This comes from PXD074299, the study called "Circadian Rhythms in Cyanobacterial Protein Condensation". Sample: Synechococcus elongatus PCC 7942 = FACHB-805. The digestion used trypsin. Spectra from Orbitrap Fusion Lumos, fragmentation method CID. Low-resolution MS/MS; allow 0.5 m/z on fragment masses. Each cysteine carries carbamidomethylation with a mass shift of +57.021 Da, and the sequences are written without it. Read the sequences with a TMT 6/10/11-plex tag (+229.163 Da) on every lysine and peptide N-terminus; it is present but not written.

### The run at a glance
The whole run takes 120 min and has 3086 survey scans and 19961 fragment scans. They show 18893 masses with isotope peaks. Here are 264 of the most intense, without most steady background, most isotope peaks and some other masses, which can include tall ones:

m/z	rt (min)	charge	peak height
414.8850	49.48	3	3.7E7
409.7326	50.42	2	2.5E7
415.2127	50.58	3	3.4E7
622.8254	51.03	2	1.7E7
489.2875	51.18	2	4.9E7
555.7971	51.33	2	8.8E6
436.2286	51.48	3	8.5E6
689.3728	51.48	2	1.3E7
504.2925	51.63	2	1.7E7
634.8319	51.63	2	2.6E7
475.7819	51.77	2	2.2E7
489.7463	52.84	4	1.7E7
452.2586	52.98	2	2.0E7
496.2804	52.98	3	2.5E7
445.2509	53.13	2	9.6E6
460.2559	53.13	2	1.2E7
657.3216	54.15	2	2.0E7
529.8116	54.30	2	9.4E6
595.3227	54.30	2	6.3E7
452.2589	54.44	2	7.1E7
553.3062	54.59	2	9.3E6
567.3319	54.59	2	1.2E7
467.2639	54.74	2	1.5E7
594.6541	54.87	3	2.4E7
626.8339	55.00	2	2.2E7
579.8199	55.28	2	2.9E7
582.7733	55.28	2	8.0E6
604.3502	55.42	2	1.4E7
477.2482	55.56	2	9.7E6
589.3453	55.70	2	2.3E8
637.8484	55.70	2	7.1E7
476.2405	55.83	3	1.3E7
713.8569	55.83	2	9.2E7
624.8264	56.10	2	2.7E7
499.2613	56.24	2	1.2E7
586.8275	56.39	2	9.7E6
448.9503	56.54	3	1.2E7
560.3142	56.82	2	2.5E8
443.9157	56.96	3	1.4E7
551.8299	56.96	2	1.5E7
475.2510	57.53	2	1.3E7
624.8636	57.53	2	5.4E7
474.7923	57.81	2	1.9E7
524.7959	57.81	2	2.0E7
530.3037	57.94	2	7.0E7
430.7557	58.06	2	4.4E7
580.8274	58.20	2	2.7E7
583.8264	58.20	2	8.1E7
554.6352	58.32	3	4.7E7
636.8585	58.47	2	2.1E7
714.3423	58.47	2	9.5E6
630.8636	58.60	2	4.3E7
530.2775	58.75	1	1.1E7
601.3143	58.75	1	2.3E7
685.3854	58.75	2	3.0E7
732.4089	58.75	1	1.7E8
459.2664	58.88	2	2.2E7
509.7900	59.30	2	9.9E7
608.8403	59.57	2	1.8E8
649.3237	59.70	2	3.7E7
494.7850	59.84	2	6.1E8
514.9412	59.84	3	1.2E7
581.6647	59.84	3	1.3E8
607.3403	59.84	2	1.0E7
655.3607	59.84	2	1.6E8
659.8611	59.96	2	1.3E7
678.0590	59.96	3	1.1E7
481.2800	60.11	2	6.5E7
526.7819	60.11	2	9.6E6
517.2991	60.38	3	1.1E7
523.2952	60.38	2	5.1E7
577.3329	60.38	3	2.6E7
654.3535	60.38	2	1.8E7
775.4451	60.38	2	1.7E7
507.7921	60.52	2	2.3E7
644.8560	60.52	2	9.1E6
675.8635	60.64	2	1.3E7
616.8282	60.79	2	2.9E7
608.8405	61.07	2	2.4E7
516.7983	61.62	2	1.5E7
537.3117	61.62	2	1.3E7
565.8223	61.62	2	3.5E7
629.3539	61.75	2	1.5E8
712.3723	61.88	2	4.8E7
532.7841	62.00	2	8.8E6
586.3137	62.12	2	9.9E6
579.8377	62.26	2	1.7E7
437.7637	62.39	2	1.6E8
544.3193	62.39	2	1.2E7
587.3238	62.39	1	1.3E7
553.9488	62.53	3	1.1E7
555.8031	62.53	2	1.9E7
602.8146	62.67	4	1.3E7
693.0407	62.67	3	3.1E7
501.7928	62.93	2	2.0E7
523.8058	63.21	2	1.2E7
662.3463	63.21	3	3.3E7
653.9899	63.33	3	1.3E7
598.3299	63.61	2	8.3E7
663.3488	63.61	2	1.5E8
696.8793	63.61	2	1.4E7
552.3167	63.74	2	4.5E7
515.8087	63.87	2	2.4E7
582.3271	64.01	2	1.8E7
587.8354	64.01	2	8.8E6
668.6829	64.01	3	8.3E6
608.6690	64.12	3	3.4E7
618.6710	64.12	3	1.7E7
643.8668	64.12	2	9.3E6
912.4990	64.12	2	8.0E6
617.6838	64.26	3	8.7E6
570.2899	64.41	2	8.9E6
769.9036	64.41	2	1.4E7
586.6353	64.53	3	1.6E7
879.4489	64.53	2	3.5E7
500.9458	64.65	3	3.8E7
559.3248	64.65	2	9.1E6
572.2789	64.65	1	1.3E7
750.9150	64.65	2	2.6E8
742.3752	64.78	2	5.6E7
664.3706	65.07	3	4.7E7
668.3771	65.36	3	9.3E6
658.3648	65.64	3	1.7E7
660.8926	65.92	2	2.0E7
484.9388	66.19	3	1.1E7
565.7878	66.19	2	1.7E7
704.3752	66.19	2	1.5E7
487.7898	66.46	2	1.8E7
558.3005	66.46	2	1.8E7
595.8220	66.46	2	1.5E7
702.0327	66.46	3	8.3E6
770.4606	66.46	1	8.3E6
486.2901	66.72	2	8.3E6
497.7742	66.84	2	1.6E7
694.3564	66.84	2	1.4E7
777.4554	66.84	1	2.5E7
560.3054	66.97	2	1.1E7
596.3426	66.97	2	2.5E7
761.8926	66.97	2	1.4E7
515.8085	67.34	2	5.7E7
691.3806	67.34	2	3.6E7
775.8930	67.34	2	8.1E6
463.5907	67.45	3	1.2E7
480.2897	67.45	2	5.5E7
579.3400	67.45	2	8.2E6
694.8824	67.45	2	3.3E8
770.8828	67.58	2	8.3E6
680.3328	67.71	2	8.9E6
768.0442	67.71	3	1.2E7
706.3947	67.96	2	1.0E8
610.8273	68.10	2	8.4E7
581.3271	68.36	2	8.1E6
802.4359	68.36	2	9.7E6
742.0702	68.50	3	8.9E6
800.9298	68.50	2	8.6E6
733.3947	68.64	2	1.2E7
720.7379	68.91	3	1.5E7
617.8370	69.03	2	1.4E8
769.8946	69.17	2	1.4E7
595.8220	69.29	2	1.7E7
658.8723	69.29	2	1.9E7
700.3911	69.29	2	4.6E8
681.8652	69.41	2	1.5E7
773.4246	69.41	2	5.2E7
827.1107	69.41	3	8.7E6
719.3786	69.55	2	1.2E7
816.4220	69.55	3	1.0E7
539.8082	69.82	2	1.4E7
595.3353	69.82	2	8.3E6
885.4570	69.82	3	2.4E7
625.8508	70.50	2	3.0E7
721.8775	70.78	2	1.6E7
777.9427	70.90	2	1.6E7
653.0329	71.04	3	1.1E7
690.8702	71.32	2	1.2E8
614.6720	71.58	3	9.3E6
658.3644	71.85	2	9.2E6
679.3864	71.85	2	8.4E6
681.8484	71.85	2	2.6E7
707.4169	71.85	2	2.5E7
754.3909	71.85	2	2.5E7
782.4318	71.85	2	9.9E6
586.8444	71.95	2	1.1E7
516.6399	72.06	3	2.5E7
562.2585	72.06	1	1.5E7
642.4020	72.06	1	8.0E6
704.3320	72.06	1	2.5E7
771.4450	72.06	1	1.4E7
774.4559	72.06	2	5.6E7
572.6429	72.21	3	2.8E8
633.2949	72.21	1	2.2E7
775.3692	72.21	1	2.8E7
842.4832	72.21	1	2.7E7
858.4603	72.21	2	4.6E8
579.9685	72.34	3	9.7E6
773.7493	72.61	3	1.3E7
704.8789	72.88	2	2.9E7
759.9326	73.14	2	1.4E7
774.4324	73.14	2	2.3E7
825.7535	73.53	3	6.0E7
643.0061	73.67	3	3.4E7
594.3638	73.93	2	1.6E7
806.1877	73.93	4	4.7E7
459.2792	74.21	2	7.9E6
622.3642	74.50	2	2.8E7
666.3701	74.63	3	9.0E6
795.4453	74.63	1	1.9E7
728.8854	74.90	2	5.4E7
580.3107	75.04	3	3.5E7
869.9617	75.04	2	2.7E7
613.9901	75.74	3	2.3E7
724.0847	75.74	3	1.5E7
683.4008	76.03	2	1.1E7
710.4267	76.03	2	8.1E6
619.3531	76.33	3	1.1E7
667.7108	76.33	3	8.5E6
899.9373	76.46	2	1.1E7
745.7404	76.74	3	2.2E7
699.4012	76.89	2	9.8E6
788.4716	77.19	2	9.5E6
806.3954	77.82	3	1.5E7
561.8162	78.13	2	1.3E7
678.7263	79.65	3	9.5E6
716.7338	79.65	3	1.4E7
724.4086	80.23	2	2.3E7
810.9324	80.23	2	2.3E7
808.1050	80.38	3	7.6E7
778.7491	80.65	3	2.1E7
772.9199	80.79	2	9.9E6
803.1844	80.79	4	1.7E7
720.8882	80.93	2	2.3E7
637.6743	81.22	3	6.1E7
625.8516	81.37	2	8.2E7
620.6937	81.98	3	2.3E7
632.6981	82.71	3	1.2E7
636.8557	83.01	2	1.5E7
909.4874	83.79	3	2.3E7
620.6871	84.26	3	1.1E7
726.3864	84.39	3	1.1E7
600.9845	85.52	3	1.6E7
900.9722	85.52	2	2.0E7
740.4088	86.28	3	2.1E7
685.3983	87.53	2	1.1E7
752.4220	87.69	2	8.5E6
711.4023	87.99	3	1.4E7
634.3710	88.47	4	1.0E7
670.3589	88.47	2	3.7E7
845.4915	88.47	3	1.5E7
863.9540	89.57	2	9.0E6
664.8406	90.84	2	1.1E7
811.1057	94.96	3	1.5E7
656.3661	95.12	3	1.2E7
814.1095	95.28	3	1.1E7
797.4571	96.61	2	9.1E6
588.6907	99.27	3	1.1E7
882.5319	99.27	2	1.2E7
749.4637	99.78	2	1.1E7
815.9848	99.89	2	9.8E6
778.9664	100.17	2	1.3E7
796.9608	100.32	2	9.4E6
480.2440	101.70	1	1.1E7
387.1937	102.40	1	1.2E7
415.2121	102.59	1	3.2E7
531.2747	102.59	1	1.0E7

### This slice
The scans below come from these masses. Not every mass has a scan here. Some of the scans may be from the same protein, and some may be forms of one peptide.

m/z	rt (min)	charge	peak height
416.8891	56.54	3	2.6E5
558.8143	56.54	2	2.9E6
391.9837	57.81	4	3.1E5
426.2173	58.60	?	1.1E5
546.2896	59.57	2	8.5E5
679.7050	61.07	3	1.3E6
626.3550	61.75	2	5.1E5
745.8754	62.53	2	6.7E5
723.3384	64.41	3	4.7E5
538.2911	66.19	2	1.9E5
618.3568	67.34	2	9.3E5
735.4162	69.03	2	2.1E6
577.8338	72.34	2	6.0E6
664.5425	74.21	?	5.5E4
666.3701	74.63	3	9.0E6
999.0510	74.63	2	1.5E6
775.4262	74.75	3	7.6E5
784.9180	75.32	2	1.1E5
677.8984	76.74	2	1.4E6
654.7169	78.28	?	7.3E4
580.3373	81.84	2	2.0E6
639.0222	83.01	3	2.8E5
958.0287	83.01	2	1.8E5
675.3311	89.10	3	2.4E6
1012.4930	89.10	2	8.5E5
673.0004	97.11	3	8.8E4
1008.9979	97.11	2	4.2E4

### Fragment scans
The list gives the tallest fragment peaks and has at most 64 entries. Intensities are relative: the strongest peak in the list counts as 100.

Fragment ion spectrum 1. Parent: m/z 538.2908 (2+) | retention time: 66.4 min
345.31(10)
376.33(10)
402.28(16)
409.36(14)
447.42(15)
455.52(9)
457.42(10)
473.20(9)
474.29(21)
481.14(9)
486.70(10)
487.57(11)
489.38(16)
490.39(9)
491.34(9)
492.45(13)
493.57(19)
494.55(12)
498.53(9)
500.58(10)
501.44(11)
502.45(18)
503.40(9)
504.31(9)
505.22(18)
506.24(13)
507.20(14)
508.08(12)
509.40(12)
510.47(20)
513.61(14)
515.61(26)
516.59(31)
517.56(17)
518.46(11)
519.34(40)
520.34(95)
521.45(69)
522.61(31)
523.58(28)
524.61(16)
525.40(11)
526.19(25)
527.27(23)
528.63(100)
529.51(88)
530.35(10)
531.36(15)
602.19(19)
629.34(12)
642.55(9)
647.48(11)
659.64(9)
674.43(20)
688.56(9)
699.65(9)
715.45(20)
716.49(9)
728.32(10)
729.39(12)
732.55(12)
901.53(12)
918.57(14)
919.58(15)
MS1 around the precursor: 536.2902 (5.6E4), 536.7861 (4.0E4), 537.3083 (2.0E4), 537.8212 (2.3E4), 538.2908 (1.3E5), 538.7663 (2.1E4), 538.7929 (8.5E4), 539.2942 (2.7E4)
Candidate: GDAELWR
Probability correct: 0.55
Other contenders: something unlisted - 0.45
Annotation:
402.28 → b2
474.29 → y3
674.43 → y5
715.45 → b5
716.49 → b5 M+1
901.53 → b6

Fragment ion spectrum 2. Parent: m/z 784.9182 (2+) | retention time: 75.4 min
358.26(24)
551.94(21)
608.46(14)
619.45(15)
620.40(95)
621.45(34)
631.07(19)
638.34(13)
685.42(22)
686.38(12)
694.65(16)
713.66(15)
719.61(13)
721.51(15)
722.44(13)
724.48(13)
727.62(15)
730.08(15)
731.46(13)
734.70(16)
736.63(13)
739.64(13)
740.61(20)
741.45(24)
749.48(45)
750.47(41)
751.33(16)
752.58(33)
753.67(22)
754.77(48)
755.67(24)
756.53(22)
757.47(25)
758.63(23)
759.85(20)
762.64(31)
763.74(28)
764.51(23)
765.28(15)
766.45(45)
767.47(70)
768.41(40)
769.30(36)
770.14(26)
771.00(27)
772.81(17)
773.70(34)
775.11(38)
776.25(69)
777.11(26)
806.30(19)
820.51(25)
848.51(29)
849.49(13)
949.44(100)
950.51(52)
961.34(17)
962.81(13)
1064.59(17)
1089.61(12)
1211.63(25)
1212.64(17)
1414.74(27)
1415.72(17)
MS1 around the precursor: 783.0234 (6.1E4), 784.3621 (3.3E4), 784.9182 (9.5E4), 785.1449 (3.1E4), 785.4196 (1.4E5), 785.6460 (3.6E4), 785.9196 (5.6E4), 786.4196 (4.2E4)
Candidate: QFDEVIQAAYR
Probability correct: 0.99
Annotation:
358.26 → b1
608.46 → y5
620.40 → b3
621.45 → b3 M+1
721.51 → y6 or a4
731.46 → b4-H2O
749.48 → b4
776.25 → precursor-H2O++
820.51 → y7
848.51 → b5
849.49 → b5 M+1
949.44 → y8
950.51 → y8 M+1
1064.59 → y9
1089.61 → b7
1211.63 → y10
1212.64 → y10 M+1

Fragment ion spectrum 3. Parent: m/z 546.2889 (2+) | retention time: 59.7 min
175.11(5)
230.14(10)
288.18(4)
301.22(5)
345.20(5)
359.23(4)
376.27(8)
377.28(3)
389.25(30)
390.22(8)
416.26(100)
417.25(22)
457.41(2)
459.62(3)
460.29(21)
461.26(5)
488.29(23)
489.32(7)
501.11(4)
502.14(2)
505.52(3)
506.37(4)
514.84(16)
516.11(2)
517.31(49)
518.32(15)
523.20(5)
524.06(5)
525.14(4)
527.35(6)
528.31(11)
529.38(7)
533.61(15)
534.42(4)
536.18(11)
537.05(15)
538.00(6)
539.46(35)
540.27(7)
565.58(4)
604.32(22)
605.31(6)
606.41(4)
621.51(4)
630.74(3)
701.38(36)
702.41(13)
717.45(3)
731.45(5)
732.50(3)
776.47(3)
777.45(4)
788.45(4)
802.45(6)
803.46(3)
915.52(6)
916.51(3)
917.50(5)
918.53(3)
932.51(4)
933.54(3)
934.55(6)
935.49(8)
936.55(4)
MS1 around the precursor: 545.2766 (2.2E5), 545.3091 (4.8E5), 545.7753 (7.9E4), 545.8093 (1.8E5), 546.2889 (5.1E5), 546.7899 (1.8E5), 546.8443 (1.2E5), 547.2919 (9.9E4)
Candidate: VCDLAER
Probability correct: 0.75
Other contenders: something unlisted - 0.25
Annotation:
175.11 → y1
301.22 → a1
488.29 → y4
604.32 → b3
605.31 → b3 M+1
717.45 → b4
788.45 → b5
917.50 → b6
918.53 → b6 M+1

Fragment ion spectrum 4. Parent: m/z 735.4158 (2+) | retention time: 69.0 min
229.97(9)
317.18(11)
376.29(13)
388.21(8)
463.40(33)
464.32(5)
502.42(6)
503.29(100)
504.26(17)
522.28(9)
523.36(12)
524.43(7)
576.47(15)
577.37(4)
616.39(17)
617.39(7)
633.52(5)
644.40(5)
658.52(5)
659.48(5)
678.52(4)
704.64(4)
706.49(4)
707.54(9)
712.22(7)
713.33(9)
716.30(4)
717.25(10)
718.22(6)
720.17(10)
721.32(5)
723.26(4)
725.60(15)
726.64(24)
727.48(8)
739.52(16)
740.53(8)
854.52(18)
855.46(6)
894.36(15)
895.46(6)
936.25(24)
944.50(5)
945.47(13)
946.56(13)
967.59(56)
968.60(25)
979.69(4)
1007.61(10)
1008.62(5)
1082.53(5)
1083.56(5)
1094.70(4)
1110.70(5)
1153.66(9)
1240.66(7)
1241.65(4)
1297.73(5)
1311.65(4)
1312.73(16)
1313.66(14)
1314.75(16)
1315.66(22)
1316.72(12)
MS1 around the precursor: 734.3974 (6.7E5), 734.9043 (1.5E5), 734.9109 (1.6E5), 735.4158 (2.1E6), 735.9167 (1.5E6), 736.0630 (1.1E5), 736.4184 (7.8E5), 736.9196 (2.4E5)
Candidate: SADIDYLSK
Probability correct: 0.99
Annotation:
317.18 → b1
376.29 → y1
388.21 → b2
463.40 → y2
464.32 → y2 M+1
503.29 → b3
504.26 → b3 M+1
576.47 → y3
616.39 → b4
617.39 → b4 M+1
713.33 → b5-H2O
726.64 → precursor-H2O++
739.52 → y4
740.53 → y4 M+1
854.52 → y5
855.46 → y5 M+1
894.36 → b6
895.46 → b6 M+1
967.59 → y6
968.60 → y6 M+1
1007.61 → b7
1008.62 → b7 M+1
1082.53 → y7
1094.70 → b8
1153.66 → y8

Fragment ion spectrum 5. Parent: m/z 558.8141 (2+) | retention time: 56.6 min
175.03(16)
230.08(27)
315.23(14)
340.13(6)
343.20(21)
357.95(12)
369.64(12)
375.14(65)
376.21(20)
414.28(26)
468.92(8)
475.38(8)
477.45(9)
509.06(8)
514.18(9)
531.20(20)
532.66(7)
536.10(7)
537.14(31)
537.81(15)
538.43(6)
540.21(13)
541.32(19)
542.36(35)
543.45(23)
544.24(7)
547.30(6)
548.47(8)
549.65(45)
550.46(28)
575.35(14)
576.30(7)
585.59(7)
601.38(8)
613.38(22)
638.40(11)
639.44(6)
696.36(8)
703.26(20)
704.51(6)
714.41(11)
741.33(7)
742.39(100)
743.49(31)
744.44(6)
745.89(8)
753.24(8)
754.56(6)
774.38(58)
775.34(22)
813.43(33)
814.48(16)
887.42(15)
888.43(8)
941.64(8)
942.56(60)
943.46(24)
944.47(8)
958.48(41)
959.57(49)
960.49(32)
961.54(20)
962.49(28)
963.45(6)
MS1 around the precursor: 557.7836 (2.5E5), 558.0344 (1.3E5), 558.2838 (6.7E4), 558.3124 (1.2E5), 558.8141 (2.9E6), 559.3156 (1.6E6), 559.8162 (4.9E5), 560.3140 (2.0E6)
Candidate: LAQAEAER
Probability correct: 0.50
Other contenders: IAQAEAER - 0.50
Mass alone cannot separate the I and L versions.
Annotation (top candidate):
175.03 → y1
315.23 → a1
343.20 → b1
375.14 → y3
376.21 → y3 M+1
414.28 → b2
542.36 → b3
549.65 → precursor-H2O++
575.35 → y5
576.30 → y5 M+1
613.38 → b4
703.26 → y6
714.41 → a5
742.39 → b5
743.49 → b5 M+1
774.38 → y7
775.34 → y7 M+1
813.43 → b6
814.48 → b6 M+1
942.56 → b7
943.46 → b7 M+1

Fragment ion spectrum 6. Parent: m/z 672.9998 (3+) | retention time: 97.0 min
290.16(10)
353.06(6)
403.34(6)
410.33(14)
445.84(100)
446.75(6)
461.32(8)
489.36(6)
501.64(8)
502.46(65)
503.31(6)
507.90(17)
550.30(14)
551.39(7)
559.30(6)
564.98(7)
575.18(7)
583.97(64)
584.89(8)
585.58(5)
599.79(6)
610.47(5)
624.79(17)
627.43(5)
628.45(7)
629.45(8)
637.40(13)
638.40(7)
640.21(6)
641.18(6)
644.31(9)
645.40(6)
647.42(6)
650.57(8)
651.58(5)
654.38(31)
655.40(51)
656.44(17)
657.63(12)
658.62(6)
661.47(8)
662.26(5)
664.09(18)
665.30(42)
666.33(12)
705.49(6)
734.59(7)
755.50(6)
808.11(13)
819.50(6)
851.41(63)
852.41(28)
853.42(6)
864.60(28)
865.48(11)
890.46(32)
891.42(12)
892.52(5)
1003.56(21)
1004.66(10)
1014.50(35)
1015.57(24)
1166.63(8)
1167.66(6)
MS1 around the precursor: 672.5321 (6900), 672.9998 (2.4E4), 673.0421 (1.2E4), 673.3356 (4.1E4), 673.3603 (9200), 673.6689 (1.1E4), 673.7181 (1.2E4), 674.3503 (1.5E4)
Candidate: ACPFNALYWDFLDR
Probability correct: 0.99
Annotation:
290.16 → y2
403.34 → y3
410.33 → b5++
445.84 → b6++
461.32 → b2
502.46 → b7++
507.90 → y7++
550.30 → y4
551.39 → y4 M+1
583.97 → b8++
599.79 → y9++
647.42 → y5-H2O
665.30 → y5
666.33 → y5 M+1
705.49 → b4
734.59 → b10++
808.11 → b11++
819.50 → b5
851.41 → y6
852.41 → y6 M+1
864.60 → b12++
890.46 → b6
891.42 → b6 M+1
1003.56 → b7
1004.66 → b7 M+1
1014.50 → y7
1015.57 → y7 M+1
1166.63 → b8
1167.66 → b8 M+1

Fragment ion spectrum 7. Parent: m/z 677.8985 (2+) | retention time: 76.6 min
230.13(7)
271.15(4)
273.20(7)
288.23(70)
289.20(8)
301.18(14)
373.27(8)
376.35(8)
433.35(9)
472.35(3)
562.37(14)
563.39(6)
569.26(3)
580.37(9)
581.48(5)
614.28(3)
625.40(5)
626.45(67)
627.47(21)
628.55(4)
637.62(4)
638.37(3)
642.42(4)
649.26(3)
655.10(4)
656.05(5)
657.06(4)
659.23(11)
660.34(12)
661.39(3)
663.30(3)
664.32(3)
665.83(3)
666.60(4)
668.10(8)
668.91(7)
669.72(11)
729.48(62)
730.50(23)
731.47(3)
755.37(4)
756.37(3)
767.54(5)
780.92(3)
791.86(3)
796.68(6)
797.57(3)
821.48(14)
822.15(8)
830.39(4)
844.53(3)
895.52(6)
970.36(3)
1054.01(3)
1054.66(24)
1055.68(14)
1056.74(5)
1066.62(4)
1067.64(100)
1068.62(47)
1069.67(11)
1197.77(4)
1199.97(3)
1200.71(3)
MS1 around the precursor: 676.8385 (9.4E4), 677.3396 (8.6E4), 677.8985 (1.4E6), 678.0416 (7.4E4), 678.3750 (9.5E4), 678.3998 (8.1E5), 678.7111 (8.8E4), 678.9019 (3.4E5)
Candidate: APIN[+0.9840]GLVGDIR
Probability correct: 0.98
Annotation:
273.20 → a1
288.23 → y2
301.18 → b1
626.45 → b4
627.47 → b4 M+1
669.72 → precursor-NH3++
729.48 → y7
730.50 → y7 M+1
844.53 → y8
895.52 → b7
1054.66 → y10
1055.68 → y10 M+1
1067.64 → b9
1068.62 → b9 M+1

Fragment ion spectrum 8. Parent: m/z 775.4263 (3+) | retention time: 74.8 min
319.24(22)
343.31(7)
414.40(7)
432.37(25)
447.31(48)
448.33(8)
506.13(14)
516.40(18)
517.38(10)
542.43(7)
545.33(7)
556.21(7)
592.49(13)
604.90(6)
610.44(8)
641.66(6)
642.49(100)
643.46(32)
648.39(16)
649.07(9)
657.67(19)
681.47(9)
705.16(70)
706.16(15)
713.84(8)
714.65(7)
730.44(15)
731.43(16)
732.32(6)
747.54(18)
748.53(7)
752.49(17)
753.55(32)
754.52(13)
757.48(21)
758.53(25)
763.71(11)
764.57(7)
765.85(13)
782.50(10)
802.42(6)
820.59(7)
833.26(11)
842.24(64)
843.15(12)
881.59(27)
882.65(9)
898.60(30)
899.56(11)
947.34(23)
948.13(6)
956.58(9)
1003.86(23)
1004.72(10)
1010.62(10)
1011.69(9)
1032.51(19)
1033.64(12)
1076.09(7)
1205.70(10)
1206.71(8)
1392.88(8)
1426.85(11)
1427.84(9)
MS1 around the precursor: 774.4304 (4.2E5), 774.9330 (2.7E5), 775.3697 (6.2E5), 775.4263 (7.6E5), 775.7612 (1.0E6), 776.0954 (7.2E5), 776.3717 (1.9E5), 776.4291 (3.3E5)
Candidate: PSPVATVETDSLQQPILGSR
Probability correct: 0.99
Annotation:
319.24 → y3
432.37 → y4
545.33 → y5
592.49 → b4-H2O
604.90 → b10-H2O++
610.44 → b4
642.49 → y6
643.46 → y6 M+1
648.39 → b11-H2O++
681.47 → b5
705.16 → b12-H2O++
752.49 → y7-H2O
753.55 → y7-NH3
754.52 → y7-NH3 M+1
782.50 → b6
833.26 → b14-H2O++
842.24 → b14++
881.59 → b7 or y8-NH3
898.60 → y8
899.56 → y8 M+1
947.34 → b16++ or y18-H2O++
1003.86 → b17++
1010.62 → b8
1011.69 → y9
1426.85 → b12
1427.84 → b12 M+1

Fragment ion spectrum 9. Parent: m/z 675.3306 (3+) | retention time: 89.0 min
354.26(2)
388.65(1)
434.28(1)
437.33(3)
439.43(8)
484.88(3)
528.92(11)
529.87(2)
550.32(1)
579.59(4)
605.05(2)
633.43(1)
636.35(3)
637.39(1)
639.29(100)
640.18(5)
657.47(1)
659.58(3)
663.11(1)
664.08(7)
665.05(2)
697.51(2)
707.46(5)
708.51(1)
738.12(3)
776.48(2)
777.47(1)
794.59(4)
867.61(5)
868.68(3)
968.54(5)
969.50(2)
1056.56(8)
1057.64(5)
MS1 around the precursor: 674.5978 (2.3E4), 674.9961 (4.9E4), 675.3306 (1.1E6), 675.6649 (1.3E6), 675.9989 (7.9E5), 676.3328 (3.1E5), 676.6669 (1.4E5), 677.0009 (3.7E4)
Candidate: AYTAACTPDFFLFDR
Probability correct: 0.99
Annotation:
437.33 → y3
484.88 → b7++
528.92 → y8++
550.32 → y4
579.59 → y9++
636.35 → b4
637.39 → b4 M+1
659.58 → y10++
697.51 → y5
707.46 → b5
708.51 → b5 M+1
738.12 → b11++
794.59 → b12++
867.61 → b6
868.68 → b6 M+1
968.54 → b7
969.50 → b7 M+1
1056.56 → y8
1057.64 → y8 M+1

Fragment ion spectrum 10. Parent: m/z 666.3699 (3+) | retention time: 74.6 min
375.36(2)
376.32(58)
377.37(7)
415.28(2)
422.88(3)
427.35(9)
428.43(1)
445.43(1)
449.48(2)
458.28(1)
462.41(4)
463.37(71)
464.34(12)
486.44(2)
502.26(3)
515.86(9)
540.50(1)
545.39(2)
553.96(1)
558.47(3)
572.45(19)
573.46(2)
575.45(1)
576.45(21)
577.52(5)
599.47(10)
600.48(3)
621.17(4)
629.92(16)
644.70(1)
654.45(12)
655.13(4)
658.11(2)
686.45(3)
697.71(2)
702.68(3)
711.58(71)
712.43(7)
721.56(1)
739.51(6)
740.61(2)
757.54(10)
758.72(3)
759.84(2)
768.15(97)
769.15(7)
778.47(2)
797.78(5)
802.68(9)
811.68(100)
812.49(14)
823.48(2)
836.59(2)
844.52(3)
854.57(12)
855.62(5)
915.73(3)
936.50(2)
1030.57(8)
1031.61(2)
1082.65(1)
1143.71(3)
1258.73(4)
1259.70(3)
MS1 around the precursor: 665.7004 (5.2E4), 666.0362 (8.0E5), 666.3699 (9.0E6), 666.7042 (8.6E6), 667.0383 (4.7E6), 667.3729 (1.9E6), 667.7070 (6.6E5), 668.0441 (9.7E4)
Against scan 4, the neutral mass is about 527.27 Da heavier. The peaks in common include scan 4's y1, y2, y3, y5 and y7. Shifted by that mass: scan 4's b1 to 844.52 (b7 here), b3 to 1030.57 (b9 here), b4 to 1143.71 (b10 here).
Candidate: GQALSASADIDYLSK
Probability correct: 0.99
Annotation:
376.32 → y1
377.37 → y1 M+1
415.28 → b2
422.88 → b7++
449.48 → b8-H2O++
463.37 → y2
464.34 → y2 M+1
486.44 → b3
515.86 → b9++
558.47 → y3-H2O
572.45 → b10++
576.45 → y3
599.47 → b4
600.48 → b4 M+1
629.92 → b11++
686.45 → b5
711.58 → b12++
757.54 → b6
758.72 → b6 M+1
768.15 → b13++
802.68 → b14-H2O++
811.68 → b14++
836.59 → y5-H2O
844.52 → b7
854.57 → y5
855.62 → y5 M+1
1030.57 → b9
1031.61 → b9 M+1
1082.65 → y7
1143.71 → b10
1258.73 → b11
1259.70 → b11 M+1

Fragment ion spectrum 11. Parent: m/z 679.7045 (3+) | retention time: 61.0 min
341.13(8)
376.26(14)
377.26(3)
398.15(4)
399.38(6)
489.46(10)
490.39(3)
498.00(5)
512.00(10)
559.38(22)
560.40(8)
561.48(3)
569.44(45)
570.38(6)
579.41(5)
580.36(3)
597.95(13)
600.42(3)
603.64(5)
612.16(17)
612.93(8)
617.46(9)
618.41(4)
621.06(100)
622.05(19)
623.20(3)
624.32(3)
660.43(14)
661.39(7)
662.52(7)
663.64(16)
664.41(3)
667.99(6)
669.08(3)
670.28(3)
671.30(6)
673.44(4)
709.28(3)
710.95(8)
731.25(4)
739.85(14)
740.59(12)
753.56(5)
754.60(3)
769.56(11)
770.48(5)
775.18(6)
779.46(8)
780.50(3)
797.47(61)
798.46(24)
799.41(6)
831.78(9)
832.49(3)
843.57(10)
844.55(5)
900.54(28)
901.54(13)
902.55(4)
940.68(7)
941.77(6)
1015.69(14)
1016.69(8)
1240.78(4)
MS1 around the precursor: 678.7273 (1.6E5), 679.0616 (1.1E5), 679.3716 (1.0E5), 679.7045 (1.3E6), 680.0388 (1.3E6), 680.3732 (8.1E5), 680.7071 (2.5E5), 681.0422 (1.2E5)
Candidate: SLETHPQDGPEQLK
Probability correct: 0.99
Annotation:
376.26 → y1
377.26 → y1 M+1
399.38 → b5++
489.46 → y2
490.39 → y2 M+1
512.00 → b7++
559.38 → b3
569.44 → b8++
597.95 → b9++
600.42 → y3-NH3
617.46 → y3
618.41 → y3 M+1
621.06 → y9++
660.43 → b4
661.39 → b4 M+1
710.95 → b11++
739.85 → y11++
769.56 → a5
779.46 → b5-H2O
780.50 → b5-H2O M+1
797.47 → b5
798.46 → b5 M+1
831.78 → b13++
843.57 → y5
844.55 → y5 M+1
900.54 → y6
901.54 → y6 M+1
1015.69 → y7
1016.69 → y7 M+1
1240.78 → y9

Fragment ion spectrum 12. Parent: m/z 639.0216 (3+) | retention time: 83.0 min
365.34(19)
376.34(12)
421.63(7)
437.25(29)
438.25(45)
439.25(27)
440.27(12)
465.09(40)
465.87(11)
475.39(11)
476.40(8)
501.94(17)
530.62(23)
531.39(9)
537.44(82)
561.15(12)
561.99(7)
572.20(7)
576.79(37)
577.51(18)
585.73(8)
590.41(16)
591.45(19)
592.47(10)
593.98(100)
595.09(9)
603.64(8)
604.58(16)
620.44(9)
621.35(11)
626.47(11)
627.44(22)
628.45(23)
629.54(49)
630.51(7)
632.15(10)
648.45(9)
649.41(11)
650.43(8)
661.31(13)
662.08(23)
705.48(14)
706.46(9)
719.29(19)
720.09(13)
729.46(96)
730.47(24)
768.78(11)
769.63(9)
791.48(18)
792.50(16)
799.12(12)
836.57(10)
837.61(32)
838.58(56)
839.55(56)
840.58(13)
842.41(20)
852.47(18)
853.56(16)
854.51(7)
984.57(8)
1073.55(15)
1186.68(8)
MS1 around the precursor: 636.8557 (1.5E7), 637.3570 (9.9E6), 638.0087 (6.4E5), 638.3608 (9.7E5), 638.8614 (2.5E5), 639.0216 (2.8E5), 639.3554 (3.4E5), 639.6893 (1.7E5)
Candidate: LGTAAPDFALPDVVSGR
Probability correct: 0.70
Other contenders: something unlisted - 0.30
Annotation:
365.34 → y7++
421.63 → y8++
501.94 → b8++
537.44 → b9++
572.20 → b4
593.98 → b10++
632.15 → y6
729.46 → y7
730.47 → y7 M+1
799.12 → b14++
842.41 → y8 or b15++
1073.55 → b9
1186.68 → b10

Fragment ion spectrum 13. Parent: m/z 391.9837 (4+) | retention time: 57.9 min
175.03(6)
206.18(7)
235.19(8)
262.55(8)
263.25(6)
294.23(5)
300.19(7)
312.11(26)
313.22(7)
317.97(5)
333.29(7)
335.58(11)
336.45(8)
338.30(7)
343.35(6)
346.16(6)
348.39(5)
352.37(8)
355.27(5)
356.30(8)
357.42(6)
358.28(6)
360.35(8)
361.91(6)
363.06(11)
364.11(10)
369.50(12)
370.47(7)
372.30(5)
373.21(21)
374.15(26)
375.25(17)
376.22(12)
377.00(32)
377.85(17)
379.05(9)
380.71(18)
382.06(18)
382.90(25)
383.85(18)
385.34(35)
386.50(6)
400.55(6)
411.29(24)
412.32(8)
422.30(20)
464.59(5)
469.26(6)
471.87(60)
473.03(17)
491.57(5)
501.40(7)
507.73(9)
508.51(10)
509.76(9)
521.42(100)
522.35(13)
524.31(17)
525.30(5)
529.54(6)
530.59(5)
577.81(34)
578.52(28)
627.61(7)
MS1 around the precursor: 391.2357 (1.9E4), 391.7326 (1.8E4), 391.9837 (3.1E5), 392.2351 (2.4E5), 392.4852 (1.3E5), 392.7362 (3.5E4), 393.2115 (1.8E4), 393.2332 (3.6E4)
Candidate: VRDNEVVLVHR
Probability correct: 0.99
Annotation:
175.03 → y1
312.11 → y2
411.29 → y3
412.32 → y3 M+1
422.30 → b5++
471.87 → b6++
521.42 → b7++
524.31 → y4
525.30 → y4 M+1
577.81 → b8++

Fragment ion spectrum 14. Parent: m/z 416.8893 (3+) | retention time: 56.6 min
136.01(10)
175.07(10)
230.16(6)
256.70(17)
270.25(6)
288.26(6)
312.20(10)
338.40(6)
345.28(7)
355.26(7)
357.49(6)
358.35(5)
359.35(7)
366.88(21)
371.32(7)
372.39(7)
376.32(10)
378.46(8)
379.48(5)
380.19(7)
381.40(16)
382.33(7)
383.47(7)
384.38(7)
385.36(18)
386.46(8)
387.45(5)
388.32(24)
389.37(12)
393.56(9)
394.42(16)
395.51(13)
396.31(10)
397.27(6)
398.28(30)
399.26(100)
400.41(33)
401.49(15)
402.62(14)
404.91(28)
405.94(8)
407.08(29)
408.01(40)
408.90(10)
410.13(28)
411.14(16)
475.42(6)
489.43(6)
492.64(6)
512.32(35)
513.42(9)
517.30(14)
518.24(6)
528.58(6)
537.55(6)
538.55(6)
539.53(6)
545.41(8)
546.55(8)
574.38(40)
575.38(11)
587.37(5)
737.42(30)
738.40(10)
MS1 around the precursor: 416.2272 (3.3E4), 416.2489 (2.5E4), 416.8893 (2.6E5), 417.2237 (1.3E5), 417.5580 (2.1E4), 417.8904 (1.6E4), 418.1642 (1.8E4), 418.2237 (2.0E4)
Candidate: SAEGYLSHR
Probability correct: 0.99
Annotation:
136.01 → imm Y
175.07 → y1
256.70 → y4++
312.20 → y2
338.40 → y5++
366.88 → y6++
388.32 → b2
399.26 → y3
400.41 → y3 M+1
489.43 → a3
512.32 → y4
513.42 → y4 M+1
517.30 → b3
518.24 → b3 M+1
574.38 → b4
575.38 → b4 M+1
737.42 → b5
738.40 → b5 M+1

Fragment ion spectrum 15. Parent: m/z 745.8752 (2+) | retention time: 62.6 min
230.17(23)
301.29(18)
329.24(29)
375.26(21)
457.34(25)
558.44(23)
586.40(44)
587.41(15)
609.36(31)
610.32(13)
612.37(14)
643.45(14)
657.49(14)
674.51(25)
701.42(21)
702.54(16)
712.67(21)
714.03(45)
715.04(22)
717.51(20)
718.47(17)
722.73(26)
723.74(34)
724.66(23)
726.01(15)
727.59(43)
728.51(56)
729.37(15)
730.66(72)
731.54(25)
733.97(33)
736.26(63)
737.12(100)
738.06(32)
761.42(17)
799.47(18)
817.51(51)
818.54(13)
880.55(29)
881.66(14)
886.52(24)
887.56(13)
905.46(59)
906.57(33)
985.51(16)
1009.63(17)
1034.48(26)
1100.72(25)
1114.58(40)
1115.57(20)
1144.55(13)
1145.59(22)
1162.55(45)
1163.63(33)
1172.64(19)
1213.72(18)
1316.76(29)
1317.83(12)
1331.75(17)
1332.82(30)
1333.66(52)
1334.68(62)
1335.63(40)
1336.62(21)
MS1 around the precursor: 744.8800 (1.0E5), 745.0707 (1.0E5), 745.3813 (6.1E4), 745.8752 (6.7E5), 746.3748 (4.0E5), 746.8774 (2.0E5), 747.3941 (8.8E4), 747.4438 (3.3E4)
Candidate: VQEGSSPWSER
Probability correct: 0.99
Annotation:
301.29 → a1
329.24 → b1
457.34 → b2
558.44 → a3
586.40 → b3
587.41 → b3 M+1
643.45 → b4
674.51 → y5
737.12 → precursor-H2O++
761.42 → y6
799.47 → b6-H2O
817.51 → b6
818.54 → b6 M+1
886.52 → a7
905.46 → y8
906.57 → y8 M+1
1034.48 → y9
1100.72 → b8
1144.55 → y10-H2O
1162.55 → y10
1163.63 → y10 M+1
1316.76 → b10
1317.83 → b10 M+1

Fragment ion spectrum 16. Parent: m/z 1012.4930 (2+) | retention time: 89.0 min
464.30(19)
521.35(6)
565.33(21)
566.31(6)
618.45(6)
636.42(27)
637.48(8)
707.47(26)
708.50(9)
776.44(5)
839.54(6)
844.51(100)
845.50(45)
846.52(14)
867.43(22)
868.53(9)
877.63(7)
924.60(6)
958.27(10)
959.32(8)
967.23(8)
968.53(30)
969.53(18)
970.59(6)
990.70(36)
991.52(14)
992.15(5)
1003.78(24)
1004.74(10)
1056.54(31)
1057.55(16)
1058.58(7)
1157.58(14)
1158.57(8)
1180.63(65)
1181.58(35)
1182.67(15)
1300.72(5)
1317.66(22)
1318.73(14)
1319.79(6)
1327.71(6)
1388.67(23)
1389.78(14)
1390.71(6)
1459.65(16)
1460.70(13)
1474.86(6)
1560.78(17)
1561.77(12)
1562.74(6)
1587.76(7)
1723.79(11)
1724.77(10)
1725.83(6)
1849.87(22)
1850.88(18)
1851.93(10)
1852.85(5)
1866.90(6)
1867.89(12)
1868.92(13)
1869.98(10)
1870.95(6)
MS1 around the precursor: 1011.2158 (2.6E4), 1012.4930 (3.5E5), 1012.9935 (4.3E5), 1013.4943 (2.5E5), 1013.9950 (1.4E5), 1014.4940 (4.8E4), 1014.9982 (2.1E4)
The same neutral mass as scan 9, in a different charge state and at about the same time. Shared peaks include that scan's b4, b5, b6, b7 and y8.
Candidate: AYTAACTPDFFLFDR
Probability correct: 0.99
Annotation:
464.30 → b2
565.33 → b3
566.31 → b3 M+1
618.45 → b4-H2O
636.42 → b4
637.48 → b4 M+1
707.47 → b5
708.50 → b5 M+1
839.54 → a6
844.51 → y6
845.50 → y6 M+1
867.43 → b6
868.53 → b6 M+1
968.53 → b7
969.53 → b7 M+1
1003.78 → precursor-H2O++
1056.54 → y8
1057.55 → y8 M+1
1157.58 → y9
1158.57 → y9 M+1
1180.63 → b9
1181.58 → b9 M+1
1300.72 → y10-NH3
1317.66 → y10
1318.73 → y10 M+1
1327.71 → b10
1388.67 → y11
1389.78 → y11 M+1
1459.65 → y12
1460.70 → y12 M+1
1474.86 → b11
1560.78 → y13
1561.77 → y13 M+1
1587.76 → b12
1723.79 → y14
1724.77 → y14 M+1
1849.87 → b14
1850.88 → b14 M+1

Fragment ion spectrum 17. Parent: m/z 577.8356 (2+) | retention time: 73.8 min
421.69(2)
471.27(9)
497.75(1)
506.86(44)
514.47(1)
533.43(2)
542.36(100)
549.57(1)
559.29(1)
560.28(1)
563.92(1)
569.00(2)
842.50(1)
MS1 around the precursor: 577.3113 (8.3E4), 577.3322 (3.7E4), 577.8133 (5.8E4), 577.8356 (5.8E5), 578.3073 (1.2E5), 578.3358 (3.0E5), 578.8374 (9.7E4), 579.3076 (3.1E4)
Candidate: none found

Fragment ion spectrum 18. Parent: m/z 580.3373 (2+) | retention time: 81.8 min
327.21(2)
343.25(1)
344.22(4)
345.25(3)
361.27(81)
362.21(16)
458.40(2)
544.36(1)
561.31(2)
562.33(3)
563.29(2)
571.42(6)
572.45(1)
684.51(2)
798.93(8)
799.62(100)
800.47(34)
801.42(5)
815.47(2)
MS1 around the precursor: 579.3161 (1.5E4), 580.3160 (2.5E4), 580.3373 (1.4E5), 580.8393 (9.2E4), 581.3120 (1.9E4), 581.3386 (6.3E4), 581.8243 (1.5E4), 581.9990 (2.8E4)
Candidate: DLIIDWR
Probability correct: 0.99
Annotation:
343.25 → y2-H2O
344.22 → y2-NH3
345.25 → b1
361.27 → y2
362.21 → y2 M+1
458.40 → b2
684.51 → b4
799.62 → b5
800.47 → b5 M+1

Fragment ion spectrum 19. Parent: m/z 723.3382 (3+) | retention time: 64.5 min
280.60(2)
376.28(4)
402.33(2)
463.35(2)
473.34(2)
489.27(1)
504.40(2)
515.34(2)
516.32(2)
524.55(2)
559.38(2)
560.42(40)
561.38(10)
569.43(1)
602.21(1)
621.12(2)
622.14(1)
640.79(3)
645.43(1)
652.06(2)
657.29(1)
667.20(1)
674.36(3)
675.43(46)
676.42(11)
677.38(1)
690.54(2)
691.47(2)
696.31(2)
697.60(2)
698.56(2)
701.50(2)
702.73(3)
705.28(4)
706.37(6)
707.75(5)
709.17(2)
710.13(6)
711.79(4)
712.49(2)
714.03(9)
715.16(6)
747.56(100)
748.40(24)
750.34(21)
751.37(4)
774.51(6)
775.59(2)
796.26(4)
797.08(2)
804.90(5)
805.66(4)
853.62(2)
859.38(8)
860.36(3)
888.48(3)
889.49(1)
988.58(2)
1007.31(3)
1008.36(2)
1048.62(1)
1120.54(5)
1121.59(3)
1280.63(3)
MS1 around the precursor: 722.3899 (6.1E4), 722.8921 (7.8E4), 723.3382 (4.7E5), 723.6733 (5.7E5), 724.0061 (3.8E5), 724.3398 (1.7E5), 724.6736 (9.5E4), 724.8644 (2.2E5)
Candidate: CACEPCLCNVDPSK
Probability correct: 0.99
Annotation:
376.28 → y1
463.35 → y2
560.42 → y3
561.38 → y3 M+1
640.79 → b8++
675.43 → y4
676.42 → y4 M+1
710.13 → y10++
747.56 → b10++
750.34 → b4
751.37 → b4 M+1
804.90 → b11++
1007.31 → b6
1008.36 → b6 M+1
1120.54 → b7
1121.59 → b7 M+1
1280.63 → b8

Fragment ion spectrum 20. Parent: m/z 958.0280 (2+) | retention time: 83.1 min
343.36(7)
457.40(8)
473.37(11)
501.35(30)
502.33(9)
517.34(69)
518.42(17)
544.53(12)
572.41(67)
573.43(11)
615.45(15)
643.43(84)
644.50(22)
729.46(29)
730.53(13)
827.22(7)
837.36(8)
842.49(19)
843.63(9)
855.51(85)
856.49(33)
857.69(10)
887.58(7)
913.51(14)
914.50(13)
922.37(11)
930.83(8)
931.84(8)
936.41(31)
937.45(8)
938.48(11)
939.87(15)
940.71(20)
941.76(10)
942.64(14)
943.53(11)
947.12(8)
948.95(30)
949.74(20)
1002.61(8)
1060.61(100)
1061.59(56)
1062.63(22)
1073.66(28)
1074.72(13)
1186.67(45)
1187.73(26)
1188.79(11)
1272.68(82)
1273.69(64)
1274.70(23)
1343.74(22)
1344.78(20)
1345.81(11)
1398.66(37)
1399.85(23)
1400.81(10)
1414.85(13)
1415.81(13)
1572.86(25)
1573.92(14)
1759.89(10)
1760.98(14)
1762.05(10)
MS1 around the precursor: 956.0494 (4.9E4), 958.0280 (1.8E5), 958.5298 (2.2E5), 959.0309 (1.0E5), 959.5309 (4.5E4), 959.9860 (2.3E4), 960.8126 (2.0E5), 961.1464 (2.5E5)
Candidate: LGTAAPDFALPDVVSGR
Probability correct: 0.99
Annotation:
343.36 → b1
457.40 → y9++
473.37 → a3
501.35 → b3
502.33 → b3 M+1
517.34 → y5
518.42 → y5 M+1
572.41 → b4
573.43 → b4 M+1
615.45 → a5
643.43 → b5
644.50 → b5 M+1
729.46 → y7
730.53 → y7 M+1
837.36 → b7-H2O
842.49 → y8
843.63 → y8 M+1
855.51 → b7
856.49 → b7 M+1
913.51 → y9
948.95 → precursor-H2O++
1002.61 → b8
1060.61 → y10
1061.59 → y10 M+1
1073.66 → b9
1074.72 → b9 M+1
1186.67 → b10
1187.73 → b10 M+1
1272.68 → y12
1273.69 → y12 M+1
1343.74 → y13
1344.78 → y13 M+1
1398.66 → b12
1399.85 → b12 M+1
1414.85 → y14
1415.81 → y14 M+1
1572.86 → y16
1573.92 → y16 M+1

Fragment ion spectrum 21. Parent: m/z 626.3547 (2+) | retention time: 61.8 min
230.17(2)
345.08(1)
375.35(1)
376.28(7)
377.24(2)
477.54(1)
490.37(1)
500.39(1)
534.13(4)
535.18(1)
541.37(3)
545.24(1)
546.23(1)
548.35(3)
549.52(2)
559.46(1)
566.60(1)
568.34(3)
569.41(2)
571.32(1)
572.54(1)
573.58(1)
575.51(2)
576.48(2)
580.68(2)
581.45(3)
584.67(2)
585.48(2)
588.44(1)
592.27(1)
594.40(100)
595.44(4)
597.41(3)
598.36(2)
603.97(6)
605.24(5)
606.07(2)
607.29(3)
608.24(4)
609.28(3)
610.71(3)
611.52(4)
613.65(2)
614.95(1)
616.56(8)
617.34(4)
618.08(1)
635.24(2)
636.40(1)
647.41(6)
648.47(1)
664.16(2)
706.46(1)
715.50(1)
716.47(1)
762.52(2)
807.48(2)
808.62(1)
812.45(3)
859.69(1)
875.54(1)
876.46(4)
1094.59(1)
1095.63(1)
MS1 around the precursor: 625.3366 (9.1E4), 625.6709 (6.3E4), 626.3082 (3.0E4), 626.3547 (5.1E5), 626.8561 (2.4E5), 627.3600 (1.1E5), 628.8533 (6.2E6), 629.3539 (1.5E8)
Candidate: M[+15.9949]IDVGDK
Probability correct: 0.90
Annotation:
376.28 → y1
548.35 → y3
605.24 → b3
606.07 → b3 M+1
647.41 → y4
648.47 → y4 M+1
876.46 → b6

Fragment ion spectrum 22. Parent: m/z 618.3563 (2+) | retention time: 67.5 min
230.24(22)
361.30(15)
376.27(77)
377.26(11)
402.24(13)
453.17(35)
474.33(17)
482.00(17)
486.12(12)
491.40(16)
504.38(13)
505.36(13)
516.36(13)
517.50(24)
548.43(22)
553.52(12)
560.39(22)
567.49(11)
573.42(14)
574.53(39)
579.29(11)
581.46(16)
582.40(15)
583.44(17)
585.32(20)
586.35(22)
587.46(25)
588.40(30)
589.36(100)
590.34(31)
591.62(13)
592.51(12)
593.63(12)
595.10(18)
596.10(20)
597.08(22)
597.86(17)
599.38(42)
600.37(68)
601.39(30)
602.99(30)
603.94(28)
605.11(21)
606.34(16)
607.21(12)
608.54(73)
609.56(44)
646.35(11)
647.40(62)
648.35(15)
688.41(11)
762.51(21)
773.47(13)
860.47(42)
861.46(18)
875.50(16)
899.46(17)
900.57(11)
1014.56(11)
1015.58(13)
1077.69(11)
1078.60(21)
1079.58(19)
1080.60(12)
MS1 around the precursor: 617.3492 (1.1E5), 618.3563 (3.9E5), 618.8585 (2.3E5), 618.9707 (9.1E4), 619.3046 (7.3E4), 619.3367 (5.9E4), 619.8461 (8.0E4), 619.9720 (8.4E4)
Compared with scan 21, the neutral mass is about 16.00 Da lighter. Recurring here: scan 21's y1, y3 and y4. Moved by the same mass: that scan's b3 to 589.36, b6 to 860.47.
Candidate: MIDVGDK
Probability correct: 0.99
Annotation:
361.30 → b1
376.27 → y1
377.26 → y1 M+1
474.33 → b2
491.40 → y2
548.43 → y3
589.36 → b3
590.34 → b3 M+1
647.40 → y4
648.35 → y4 M+1
688.41 → b4
762.51 → y5
860.47 → b6
861.46 → b6 M+1
875.50 → y6

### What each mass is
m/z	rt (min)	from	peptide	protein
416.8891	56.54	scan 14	SAEGYLSHR	DUF3386 domain-containing protein (Q31K06)
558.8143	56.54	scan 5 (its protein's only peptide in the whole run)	LAQAEAER (I or L uncertain)	Multidrug resistance efflux pump (A0A0H3K4E2) (rests on one peptide)
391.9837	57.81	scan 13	VRDNEVVLVHR	DUF3386 domain-containing protein (Q31K06)
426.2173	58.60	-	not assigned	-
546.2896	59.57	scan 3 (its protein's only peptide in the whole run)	VCDLAER (uncertain)	Probable serine/threonine protein phosphatase (Q31LV8), if the peptide is right (rests on one peptide)
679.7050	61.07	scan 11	SLETHPQDGPEQLK	Thioredoxin domain-containing protein (Q31MF9)
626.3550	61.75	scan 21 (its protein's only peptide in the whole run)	M[+15.9949]IDVGDK	moaCB (rests on one peptide)
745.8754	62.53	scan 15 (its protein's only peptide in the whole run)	VQEGSSPWSER	Modulator of DNA gyrase (Q31MV0) (rests on one peptide)
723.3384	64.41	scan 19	CACEPCLCNVDPSK	smtA
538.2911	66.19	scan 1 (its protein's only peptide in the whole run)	GDAELWR (uncertain)	Heat shock protein DnaJ-like (Q31QH1), if the peptide is right (rests on one peptide)
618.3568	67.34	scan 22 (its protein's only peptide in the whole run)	MIDVGDK	moaCB (rests on one peptide)
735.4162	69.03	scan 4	SADIDYLSK	Phycobilisome rod-core linker polypeptide (Q31LK9)
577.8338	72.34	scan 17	not assigned	-
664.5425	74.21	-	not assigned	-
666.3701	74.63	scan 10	GQALSASADIDYLSK	Phycobilisome rod-core linker polypeptide (Q31LK9)
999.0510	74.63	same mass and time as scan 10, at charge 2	GQALSASADIDYLSK	Phycobilisome rod-core linker polypeptide (Q31LK9)
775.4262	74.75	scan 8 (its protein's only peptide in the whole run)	PSPVATVETDSLQQPILGSR	ycf4 (rests on one peptide)
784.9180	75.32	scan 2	QFDEVIQAAYR	Phycobilisome rod-core linker polypeptide (Q31LK9)
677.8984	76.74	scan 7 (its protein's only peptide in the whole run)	APIN[+0.9840]GLVGDIR	Secretion protein HlyD (Q31KM1) (rests on one peptide)
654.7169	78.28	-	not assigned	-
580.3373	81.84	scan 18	DLIIDWR	phr
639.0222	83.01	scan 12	LGTAAPDFALPDVVSGR (uncertain)	Thioredoxin domain-containing protein (Q31MF9), if the peptide is right
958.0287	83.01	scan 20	LGTAAPDFALPDVVSGR	Thioredoxin domain-containing protein (Q31MF9)
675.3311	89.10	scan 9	AYTAACTPDFFLFDR	Thioredoxin domain-containing protein (Q31MF9)
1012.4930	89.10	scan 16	AYTAACTPDFFLFDR	Thioredoxin domain-containing protein (Q31MF9)
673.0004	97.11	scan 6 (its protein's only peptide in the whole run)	ACPFNALYWDFLDR	Deoxyribodipyrimidine photolyase-related protein (Q31P18) (rests on one peptide)
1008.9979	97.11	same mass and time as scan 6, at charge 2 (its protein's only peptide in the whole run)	ACPFNALYWDFLDR	Deoxyribodipyrimidine photolyase-related protein (Q31P18) (rests on one peptide)

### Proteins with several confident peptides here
- Scans 2, 4 and 10: 3 peptides of Phycobilisome rod-core linker polypeptide (Synpcc7942_2030, Q31LK9). These scans cover residues 41-51 and 230-244 of its 250 residues.
- Scans 9, 11, 16 and 20: 3 peptides of Thioredoxin domain-containing protein (Synpcc7942_1730, Q31MF9). These scans cover residues 12-28, 79-92 and 115-129 of its 196 residues. Scan 12 may belong here too.
- Scans 13 and 14: 2 peptides of DUF3386 domain-containing protein (Synpcc7942_2583, Q31K06). These scans cover residues 119-129 and 146-154 of its 210 residues.